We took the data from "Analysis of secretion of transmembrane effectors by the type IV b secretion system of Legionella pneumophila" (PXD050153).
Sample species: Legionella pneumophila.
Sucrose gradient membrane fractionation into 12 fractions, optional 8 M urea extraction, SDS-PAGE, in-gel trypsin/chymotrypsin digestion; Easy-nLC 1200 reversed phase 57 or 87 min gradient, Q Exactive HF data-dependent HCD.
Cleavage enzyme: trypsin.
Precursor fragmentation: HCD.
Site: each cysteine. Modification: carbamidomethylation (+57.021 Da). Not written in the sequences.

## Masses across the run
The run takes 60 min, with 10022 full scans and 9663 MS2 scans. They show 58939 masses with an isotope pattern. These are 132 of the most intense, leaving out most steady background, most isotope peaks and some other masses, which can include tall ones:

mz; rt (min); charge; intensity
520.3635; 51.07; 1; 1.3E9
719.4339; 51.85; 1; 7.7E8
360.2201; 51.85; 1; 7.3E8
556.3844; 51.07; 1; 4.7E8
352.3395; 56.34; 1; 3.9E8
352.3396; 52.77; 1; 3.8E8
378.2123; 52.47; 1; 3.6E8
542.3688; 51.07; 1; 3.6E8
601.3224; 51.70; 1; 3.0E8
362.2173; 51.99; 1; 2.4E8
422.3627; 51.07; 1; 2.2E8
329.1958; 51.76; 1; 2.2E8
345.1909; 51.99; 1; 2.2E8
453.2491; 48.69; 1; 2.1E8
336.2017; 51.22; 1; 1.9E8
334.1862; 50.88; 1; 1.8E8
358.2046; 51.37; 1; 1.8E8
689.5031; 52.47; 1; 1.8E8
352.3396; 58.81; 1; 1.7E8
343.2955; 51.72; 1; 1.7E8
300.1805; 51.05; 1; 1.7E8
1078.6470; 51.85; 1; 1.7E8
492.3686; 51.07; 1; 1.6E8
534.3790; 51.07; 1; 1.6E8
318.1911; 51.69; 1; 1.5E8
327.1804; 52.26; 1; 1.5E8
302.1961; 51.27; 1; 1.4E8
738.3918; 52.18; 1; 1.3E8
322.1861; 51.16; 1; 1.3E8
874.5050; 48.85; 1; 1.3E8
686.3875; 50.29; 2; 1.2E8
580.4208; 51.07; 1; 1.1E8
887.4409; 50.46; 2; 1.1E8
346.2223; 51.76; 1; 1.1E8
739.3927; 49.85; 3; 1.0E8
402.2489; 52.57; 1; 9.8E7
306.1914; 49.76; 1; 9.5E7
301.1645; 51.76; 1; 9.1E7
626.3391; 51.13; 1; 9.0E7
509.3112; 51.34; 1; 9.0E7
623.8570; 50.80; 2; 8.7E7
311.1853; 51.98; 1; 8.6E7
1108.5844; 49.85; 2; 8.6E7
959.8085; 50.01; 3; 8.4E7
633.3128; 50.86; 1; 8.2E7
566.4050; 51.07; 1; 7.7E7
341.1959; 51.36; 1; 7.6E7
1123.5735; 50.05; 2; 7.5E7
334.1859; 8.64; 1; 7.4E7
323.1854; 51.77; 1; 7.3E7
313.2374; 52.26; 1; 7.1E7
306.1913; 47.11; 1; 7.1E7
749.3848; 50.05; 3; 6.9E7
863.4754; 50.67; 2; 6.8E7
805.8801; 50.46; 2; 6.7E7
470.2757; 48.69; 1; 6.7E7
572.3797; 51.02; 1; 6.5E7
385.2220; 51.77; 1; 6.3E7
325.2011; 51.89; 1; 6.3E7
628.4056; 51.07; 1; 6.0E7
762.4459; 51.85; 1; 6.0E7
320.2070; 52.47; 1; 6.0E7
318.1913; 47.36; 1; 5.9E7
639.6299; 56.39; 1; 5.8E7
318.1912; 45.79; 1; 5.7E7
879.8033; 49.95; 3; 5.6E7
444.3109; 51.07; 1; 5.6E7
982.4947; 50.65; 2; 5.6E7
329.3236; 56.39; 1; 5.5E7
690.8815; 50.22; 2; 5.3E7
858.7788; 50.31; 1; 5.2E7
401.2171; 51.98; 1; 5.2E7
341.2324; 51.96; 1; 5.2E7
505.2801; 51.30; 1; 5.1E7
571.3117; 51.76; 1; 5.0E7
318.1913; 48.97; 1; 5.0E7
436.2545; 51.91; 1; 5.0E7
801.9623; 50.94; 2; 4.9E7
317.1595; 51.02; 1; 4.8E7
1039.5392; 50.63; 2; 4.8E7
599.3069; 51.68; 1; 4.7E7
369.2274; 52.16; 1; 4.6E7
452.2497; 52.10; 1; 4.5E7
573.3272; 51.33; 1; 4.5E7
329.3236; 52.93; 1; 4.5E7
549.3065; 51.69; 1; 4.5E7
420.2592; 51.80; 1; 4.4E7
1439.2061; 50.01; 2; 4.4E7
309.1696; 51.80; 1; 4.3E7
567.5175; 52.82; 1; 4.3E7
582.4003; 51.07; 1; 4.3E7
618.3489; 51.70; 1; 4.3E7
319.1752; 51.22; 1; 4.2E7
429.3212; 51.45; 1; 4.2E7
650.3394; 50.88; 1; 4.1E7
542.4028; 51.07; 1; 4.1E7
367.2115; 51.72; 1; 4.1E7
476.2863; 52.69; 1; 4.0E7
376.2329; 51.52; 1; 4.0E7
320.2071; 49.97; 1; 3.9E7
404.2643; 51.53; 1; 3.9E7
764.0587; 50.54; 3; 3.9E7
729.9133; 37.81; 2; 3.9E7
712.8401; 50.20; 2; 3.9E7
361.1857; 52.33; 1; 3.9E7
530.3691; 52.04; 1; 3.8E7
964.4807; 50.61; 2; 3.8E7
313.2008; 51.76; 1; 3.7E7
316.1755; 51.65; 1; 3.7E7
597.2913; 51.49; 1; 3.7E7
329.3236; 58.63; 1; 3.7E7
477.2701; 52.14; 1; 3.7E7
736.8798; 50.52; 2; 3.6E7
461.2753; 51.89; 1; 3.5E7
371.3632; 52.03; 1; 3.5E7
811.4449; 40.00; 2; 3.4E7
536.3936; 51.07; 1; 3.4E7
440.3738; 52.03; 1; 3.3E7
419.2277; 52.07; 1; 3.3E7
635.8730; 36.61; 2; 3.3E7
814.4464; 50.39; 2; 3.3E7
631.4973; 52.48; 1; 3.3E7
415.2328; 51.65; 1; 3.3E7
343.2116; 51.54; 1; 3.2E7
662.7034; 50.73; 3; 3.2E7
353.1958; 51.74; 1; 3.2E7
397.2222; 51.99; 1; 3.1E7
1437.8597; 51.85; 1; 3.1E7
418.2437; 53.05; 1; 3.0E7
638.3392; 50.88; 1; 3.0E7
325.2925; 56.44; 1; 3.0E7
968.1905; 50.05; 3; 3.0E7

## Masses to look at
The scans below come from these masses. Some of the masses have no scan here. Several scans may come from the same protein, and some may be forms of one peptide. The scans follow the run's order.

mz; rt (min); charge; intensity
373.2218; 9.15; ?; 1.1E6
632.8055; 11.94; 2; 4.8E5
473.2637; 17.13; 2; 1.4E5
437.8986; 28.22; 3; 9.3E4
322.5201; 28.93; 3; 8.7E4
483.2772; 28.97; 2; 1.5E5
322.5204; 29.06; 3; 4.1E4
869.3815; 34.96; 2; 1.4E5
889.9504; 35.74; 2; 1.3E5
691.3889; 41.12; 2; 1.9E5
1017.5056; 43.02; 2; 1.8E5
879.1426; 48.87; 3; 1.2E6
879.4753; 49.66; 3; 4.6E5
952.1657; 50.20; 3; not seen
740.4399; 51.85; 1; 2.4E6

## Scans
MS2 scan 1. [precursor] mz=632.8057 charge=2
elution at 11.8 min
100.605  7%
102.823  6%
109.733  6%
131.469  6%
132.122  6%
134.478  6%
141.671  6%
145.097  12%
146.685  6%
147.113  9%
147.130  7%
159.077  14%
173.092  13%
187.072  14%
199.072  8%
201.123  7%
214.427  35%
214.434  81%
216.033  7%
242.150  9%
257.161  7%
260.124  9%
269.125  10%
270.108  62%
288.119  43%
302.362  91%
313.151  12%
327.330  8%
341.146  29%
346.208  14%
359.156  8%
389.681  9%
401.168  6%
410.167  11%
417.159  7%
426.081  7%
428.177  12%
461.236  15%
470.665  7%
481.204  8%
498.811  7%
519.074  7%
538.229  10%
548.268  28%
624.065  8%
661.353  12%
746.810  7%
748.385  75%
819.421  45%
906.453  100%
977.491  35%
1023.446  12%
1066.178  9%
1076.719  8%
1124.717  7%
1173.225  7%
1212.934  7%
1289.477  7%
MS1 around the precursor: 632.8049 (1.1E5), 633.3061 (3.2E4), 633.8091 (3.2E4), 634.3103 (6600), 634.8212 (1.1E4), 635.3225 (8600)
Peaks accounted for: 147.113 [y1], 346.208 [y3], 461.236 [y4], 548.268 [y5], 661.353 [y6], 748.385 [y7], 819.421 [y8], 906.453 [y9], 977.491 [y10], 187.072 [b2], 288.119 [b3], 359.156 [b4], 257.161 [y2-H2O], 270.108 [b3-H2O], 341.146 [b4-H2O], 428.177 [b5-H2O], 159.077 [a2], 260.124 [a3], 145.097 [internal TA-CO], 173.092 [internal TA], 201.123 [internal SL]
ID: ADTASASLSDAQK (0.99)

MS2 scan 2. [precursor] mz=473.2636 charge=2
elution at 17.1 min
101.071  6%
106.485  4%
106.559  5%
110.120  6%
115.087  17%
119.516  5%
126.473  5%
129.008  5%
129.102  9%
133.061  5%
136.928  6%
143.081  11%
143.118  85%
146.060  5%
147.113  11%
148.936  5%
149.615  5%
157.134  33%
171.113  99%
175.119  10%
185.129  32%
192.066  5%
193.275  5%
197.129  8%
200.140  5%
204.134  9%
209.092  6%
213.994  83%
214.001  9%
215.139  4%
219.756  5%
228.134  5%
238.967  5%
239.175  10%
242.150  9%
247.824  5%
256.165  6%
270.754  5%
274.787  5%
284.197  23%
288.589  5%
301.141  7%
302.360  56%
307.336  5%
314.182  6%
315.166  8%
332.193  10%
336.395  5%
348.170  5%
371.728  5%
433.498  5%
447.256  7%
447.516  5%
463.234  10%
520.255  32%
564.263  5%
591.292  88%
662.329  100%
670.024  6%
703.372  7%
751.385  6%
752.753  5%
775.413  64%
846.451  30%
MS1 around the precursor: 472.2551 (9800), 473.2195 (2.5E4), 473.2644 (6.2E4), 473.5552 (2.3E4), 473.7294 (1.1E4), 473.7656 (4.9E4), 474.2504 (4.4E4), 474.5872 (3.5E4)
Peaks accounted for: 147.113 [y1], 204.134 [y2], 332.193 [y3], 463.234 [y4], 520.255 [y5], 591.292 [y6], 662.329 [y7], 775.413 [y8], 846.451 [y9], 171.113 [b2], 284.197 [b3], 129.102 [y1-H2O], 314.182 [y3-H2O], 315.166 [y3-NH3], 143.118 [a2], 115.087 [internal AA-CO], 143.081 [internal AA], 157.134 [internal AL-CO], 185.129 [internal AL], 256.165 [internal ALA], 101.071 [imm(Q)]
ID: VALAAGMQGK (0.99)

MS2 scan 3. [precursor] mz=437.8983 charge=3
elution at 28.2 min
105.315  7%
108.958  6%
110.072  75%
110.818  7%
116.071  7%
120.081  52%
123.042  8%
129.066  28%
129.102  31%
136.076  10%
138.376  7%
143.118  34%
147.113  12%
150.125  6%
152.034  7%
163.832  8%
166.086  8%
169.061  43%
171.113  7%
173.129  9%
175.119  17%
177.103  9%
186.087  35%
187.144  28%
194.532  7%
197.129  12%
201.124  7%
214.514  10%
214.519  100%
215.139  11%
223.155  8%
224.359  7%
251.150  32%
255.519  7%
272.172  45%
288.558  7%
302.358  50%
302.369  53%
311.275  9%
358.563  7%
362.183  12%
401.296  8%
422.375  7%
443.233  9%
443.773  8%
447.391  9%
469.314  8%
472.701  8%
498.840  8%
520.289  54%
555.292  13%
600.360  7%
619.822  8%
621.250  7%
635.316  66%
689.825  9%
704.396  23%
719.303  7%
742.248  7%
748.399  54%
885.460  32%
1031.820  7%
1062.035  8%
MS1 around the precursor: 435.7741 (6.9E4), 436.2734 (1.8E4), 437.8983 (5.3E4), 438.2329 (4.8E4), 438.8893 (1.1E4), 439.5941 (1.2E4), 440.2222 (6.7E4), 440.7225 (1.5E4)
Peaks accounted for: 175.119 [y1], 272.172 [y2], 520.289 [y4], 635.316 [y5], 748.399 [y6], 885.460 [y7], 443.233 [y7++], 186.087 [b2], 555.292 [y9-NH3++], 169.061 [b2-NH3], 223.155 [internal LH-CO], 251.150 [internal LH], 110.072 [imm(H)], 120.081 [imm(F)]
ID: GQQLHIDFTPR (0.99)

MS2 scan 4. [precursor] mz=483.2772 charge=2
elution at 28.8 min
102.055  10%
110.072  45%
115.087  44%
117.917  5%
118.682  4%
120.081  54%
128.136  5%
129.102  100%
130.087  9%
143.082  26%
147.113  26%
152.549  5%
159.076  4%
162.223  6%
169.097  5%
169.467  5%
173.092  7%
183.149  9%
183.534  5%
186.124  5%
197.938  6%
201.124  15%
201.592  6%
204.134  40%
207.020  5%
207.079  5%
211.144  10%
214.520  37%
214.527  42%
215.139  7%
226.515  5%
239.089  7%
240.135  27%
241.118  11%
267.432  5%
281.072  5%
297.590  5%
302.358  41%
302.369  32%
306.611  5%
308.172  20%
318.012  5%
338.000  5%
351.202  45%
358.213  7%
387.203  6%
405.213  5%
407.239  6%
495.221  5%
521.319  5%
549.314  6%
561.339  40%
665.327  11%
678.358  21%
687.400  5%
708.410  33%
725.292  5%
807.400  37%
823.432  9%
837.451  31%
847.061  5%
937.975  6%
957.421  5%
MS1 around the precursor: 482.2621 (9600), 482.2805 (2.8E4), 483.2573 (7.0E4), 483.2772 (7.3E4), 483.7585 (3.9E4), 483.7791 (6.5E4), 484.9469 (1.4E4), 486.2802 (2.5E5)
Peaks accounted for: 147.113 [y1], 204.134 [y2], 351.202 [y3], 561.339 [y5], 708.410 [y6], 837.451 [y7], 405.213 [b3], 129.102 [y1-H2O], 130.087 [y1-NH3], 186.124 [y2-H2O], 240.135 [b2-H2O], 241.118 [b2-NH3], 387.203 [b3-H2O], 358.213 [internal FPI], 102.055 [imm(E)], 120.081 [imm(F)]
ID: KEFPIFGK (0.99)

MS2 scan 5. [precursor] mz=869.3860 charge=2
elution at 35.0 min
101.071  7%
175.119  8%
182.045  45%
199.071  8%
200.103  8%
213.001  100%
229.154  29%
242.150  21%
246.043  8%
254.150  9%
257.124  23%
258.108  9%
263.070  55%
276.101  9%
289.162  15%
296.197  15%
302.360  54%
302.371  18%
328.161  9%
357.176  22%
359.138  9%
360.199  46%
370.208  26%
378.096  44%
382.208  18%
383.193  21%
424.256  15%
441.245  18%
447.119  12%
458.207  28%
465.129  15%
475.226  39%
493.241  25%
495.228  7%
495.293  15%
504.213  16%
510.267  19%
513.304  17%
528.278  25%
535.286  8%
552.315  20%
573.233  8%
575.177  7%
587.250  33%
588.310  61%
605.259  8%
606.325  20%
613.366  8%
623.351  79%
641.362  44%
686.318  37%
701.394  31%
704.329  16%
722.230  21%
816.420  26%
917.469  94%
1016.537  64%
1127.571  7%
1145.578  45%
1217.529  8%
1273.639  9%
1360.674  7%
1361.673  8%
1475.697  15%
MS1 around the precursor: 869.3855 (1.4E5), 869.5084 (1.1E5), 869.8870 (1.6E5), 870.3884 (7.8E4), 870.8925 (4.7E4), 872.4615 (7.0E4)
Peaks accounted for: 175.119 [y1], 289.162 [y2], 360.199 [y3], 475.226 [y4], 588.310 [y5], 701.394 [y6], 816.420 [y7], 917.469 [y8], 1016.537 [y9], 1145.578 [y10], 1273.639 [y11], 1360.674 [y12], 1475.697 [y13], 263.070 [b2], 378.096 [b3], 465.129 [b4], 722.230 [b6], 1127.571 [y10-H2O], 199.071 [b2-CH4SO], 447.119 [b4-H2O], 575.177 [b5-H2O], 258.108 [internal QE], 357.176 [internal QEV], 101.071 [imm(Q)], 1361.673 [y12 M+1]
ID: DM[Oxidation]DSQEVTDILDANR (0.99)

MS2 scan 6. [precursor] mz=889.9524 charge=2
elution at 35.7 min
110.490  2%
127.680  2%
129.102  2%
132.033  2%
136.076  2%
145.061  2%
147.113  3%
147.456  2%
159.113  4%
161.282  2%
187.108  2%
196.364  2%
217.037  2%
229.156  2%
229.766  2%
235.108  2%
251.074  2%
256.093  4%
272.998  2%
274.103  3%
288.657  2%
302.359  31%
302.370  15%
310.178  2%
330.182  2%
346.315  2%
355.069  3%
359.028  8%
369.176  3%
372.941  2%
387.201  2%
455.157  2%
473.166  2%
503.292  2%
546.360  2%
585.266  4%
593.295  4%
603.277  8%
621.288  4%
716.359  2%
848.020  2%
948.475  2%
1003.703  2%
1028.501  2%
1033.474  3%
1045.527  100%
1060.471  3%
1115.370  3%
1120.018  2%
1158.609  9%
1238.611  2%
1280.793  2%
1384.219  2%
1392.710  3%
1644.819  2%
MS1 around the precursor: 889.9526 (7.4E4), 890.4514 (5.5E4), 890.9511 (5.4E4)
Peaks accounted for: 503.292 [y4], 948.475 [y9], 1045.527 [y10], 1158.609 [y11], 1392.710 [y13], 145.061 [b2], 274.103 [b3], 621.288 [b6], 1028.501 [y10-NH3], 256.093 [b3-H2O], 369.176 [b4-H2O], 603.277 [b6-H2O], 716.359 [b7-H2O], 593.295 [a6], 235.108 [internal SF]
ID: GSEISFIPGATSEQSLR (0.90)

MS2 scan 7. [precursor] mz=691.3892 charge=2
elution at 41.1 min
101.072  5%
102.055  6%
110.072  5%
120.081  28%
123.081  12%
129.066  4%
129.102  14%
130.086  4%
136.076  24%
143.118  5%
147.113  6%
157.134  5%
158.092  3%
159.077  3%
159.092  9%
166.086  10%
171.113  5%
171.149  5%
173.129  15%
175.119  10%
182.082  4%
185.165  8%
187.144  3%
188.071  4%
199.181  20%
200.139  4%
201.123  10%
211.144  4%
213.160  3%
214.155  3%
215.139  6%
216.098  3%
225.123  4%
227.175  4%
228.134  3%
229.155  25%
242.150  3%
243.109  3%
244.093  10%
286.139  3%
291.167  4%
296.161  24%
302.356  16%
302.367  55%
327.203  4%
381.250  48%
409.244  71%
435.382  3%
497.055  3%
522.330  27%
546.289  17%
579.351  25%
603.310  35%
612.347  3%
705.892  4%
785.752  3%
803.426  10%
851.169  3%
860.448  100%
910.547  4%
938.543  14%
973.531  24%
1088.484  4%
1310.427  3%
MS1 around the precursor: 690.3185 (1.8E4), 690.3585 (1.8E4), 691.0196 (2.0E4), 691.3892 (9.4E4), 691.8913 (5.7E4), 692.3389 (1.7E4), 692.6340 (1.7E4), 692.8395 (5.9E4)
Peaks accounted for: 147.113 [y1], 291.167 [y3], 546.289 [y6], 603.310 [y7], 803.426 [y9], 860.448 [y10], 973.531 [y11], 296.161 [b3], 409.244 [b4], 522.330 [b5], 579.351 [b6], 129.102 [y1-H2O], 130.086 [y1-NH3], 381.250 [a4], 143.118 [internal IG-CO], 159.077 [internal SA], 171.113 [internal IG], 173.129 [internal IS-CO], 199.181 [internal II-CO], 201.123 [internal IS], 216.098 [internal ASG], 227.175 [internal II], 101.072 [imm(Q)]
ID: [Gln->pyro-Glu]-QAIIIGISGPSASGK (0.99)

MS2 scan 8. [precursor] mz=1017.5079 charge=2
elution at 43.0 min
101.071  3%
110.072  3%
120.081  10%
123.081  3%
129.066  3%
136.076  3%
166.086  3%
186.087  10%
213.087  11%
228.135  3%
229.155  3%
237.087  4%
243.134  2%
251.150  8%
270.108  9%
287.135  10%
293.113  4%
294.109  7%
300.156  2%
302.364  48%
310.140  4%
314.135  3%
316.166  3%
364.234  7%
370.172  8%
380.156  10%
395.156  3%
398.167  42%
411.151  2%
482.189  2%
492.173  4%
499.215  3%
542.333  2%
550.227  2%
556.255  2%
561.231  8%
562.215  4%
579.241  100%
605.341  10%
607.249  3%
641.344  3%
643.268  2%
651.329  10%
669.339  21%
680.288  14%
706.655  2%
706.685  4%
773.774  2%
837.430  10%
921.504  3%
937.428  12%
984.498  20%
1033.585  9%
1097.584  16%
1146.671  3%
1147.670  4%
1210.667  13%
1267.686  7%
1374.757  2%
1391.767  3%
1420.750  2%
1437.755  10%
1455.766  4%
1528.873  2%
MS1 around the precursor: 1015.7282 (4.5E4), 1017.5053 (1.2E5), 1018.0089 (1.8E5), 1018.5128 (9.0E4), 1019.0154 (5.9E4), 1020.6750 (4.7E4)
Peaks accounted for: 310.140 [y2], 482.189 [y4], 579.241 [y5], 680.288 [y6], 937.428 [y9], 251.150 [b2], 364.234 [b3], 669.339 [b6], 837.430 [b8], 984.498 [b9], 1097.584 [b10], 1210.667 [b11], 1267.686 [b12], 1455.766 [b14], 293.113 [y2-NH3], 561.231 [y5-H2O], 562.215 [y5-NH3], 605.341 [b6-CH4SO], 651.329 [b6-H2O], 1033.585 [b10-CH4SO], 1146.671 [b11-CH4SO], 1391.767 [b14-CH4SO], 1437.755 [b14-H2O], 641.344 [a6], 186.087 [internal GQ], 213.087 [internal PD], 270.108 [internal PDG], 314.135 [internal TPD], 316.166 [internal PAF], 398.167 [internal PDGQ], 542.333 [internal PAFII], 101.071 [imm(Q)], 110.072 [imm(H)], 120.081 [imm(F)], 136.076 [imm(Y)], 1147.670 [b11-CH4SO M+1]
ID: LHLM[Oxidation]GTPAFIIGSTPDGQY (0.99)

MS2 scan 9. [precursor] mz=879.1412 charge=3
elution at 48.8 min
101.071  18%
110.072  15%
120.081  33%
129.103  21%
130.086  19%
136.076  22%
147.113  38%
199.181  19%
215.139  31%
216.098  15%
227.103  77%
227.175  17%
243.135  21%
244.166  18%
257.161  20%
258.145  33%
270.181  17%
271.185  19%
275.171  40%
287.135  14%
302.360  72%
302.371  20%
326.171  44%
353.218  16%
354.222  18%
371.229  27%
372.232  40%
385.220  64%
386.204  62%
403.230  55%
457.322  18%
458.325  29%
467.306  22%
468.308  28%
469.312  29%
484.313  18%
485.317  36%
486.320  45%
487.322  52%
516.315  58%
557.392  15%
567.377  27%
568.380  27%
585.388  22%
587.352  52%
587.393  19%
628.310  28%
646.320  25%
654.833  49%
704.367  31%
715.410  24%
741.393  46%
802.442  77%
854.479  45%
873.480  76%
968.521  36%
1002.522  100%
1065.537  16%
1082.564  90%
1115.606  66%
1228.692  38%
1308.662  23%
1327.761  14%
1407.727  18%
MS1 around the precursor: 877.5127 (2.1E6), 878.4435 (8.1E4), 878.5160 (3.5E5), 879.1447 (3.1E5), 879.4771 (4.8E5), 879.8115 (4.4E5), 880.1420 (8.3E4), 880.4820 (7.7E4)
Peaks accounted for: 147.113 [y1], 275.171 [y2], 403.230 [y3], 516.315 [y4], 587.352 [y5], 715.410 [y6], 802.442 [y7], 873.480 [y8], 1002.522 [y9], 1115.606 [y10], 1228.692 [y11], 1327.761 [y12], 628.310 [b5], 741.393 [b6], 854.479 [b7], 968.521 [b8], 1082.564 [b9], 1308.662 [b11], 654.833 [b11++], 1407.727 [b12], 704.367 [b12++], 129.103 [y1-H2O], 130.086 [y1-NH3], 257.161 [y2-H2O], 258.145 [y2-NH3], 385.220 [y3-H2O], 386.204 [y3-NH3], 1065.537 [b9-NH3], 646.320 [b11-NH3++], 199.181 [internal LI-CO], 215.139 [internal LE-CO], 216.098 [internal SQ], 227.103 [internal PE], 227.175 [internal LI], 243.135 [internal LE], 287.135 [internal ASQ], 326.171 [internal PEV], 101.071 [imm(Q)], 110.072 [imm(H)], 136.076 [imm(Y)]
ID: VIHDYLINNPEVLLEASQALQQK (0.99)

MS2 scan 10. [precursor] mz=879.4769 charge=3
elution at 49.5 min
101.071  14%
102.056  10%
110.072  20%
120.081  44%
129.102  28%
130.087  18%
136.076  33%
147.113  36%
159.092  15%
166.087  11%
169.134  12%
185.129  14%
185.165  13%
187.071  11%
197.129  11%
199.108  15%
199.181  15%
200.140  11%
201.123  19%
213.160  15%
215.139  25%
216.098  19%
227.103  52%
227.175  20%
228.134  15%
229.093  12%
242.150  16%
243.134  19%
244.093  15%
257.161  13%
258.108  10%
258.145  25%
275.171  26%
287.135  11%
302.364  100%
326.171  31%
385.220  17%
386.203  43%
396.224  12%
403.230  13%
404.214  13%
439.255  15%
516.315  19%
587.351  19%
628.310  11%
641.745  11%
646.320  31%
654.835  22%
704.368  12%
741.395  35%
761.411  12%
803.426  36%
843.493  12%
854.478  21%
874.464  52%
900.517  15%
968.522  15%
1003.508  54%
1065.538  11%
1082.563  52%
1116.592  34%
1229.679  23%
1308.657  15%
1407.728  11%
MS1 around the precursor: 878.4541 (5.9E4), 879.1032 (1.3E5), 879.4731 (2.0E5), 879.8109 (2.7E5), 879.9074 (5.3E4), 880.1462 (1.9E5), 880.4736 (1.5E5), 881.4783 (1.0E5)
Compared with scan 9, this peptide measures about 1.01 Da heavier. Shared peaks include that scan's b11++, b12, b12++, y1, y2, y3, y4 and y5. Shifted by that mass: that scan's y9 to 1003.508, y10 to 1116.592, y11 to 1229.679.
Peaks accounted for: 147.113 [y1], 275.171 [y2], 403.230 [y3], 516.315 [y4], 587.351 [y5], 803.426 [y7], 874.464 [y8], 1003.508 [y9], 1116.592 [y10], 1229.679 [y11], 213.160 [b2], 628.310 [b5], 741.395 [b6], 854.478 [b7], 968.522 [b8], 1082.563 [b9], 1308.657 [b11], 654.835 [b11++], 1407.728 [b12], 704.368 [b12++], 129.102 [y1-H2O], 130.087 [y1-NH3], 257.161 [y2-H2O], 258.145 [y2-NH3], 385.220 [y3-H2O], 386.203 [y3-NH3], 1065.538 [b9-NH3], 646.320 [b11-NH3++], 185.165 [a2], 185.129 [internal AL], 199.108 [internal PE-CO], 199.181 [internal LI-CO], 200.140 [internal IN-CO], 215.139 [internal LE-CO], 227.103 [internal PE], 227.175 [internal LI], 228.134 [internal IN], 229.093 [internal NN], 242.150 [internal LQ], 243.134 [internal LE], 326.171 [internal PEV], 439.255 [internal PEVL], 101.071 [imm(Q)], 102.056 [imm(E)], 110.072 [imm(H)], 136.076 [imm(Y)]
ID: VIHDYLINNPEVLLEASQ[Deamidated]ALQQK (0.90)

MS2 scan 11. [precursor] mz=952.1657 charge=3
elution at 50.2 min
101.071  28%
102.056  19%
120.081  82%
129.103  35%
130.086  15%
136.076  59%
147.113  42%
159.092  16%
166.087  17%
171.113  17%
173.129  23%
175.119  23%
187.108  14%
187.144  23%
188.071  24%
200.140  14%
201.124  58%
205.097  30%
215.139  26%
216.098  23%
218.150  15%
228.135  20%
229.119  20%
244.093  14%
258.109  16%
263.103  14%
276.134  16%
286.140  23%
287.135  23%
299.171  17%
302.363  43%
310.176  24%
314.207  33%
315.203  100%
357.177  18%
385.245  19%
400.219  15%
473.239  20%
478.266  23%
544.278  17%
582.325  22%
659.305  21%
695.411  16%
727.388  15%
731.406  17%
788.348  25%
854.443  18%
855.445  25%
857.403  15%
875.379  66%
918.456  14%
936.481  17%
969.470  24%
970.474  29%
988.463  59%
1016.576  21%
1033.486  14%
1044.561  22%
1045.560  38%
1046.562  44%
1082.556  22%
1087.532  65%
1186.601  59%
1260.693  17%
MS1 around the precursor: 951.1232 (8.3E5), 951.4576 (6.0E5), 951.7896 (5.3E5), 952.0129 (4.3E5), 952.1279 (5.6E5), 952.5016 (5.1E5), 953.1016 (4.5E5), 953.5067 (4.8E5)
Peaks accounted for: 147.113 [y1], 310.176 [y2], 473.239 [y3], 544.278 [y4], 659.305 [y5], 788.348 [y6], 875.379 [y7], 988.463 [y8], 1087.532 [y9], 1186.601 [y10], 201.124 [b2], 314.207 [b3], 385.245 [b4], 129.103 [y1-H2O], 130.086 [y1-NH3], 582.325 [b6-H2O], 695.411 [b7-H2O], 173.129 [a2], 287.135 [internal ANT], 299.171 [internal LAN], 357.177 [internal NEL], 400.219 [internal LANT], 101.071 [imm(Q)], 102.056 [imm(E)], 136.076 [imm(Y)]
ID: SLLANTIVNELGSEQVVVISEDAYYK (0.99)

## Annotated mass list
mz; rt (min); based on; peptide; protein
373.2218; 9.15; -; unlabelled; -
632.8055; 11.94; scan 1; ADTASASLSDAQK; 27 kDa outer membrane protein (A0A128ZWM7)
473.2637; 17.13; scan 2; VALAAGMQGK; 27 kDa outer membrane protein (A0A128ZWM7)
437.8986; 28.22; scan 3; GQQLHIDFTPR; DUF853 family protein (A0AAN5PG68)
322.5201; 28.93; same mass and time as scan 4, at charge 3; KEFPIFGK; 27 kDa outer membrane protein (A0A128ZWM7)
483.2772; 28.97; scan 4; KEFPIFGK; 27 kDa outer membrane protein (A0A128ZWM7)
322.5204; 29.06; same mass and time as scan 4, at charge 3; KEFPIFGK; 27 kDa outer membrane protein (A0A128ZWM7)
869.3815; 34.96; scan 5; DM[Oxidation]DSQEVTDILDANR; 27 kDa outer membrane protein (A0A128ZWM7)
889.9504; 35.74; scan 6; GSEISFIPGATSEQSLR; 27 kDa outer membrane protein (A0A128ZWM7)
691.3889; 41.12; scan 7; [Gln->pyro-Glu]-QAIIIGISGPSASGK; udk
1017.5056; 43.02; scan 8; LHLM[Oxidation]GTPAFIIGSTPDGQY; 27 kDa outer membrane protein (A0A128ZWM7)
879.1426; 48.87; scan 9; VIHDYLINNPEVLLEASQALQQK; 27 kDa outer membrane protein (A0A128ZWM7)
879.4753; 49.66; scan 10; VIHDYLINNPEVLLEASQ[Deamidated]ALQQK; 27 kDa outer membrane protein (A0A128ZWM7)
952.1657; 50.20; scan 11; SLLANTIVNELGSEQVVVISEDAYYK; udk
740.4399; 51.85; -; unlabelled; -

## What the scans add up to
- Scans 1, 2, 4, 5, 6, 8, 9 and 10: 7 peptides of 27 kDa outer membrane protein (dsbA_2, A0A128ZWM7). These scans cover residues 24-36, 42-64, 134-141, 149-158, 195-209, 215-233 and 236-252 of its 261 residues.
- Scans 7 and 11: 2 peptides of Uridine kinase (udk, A0AAN5T0L4). These scans cover residues 32-72 of its 240 residues.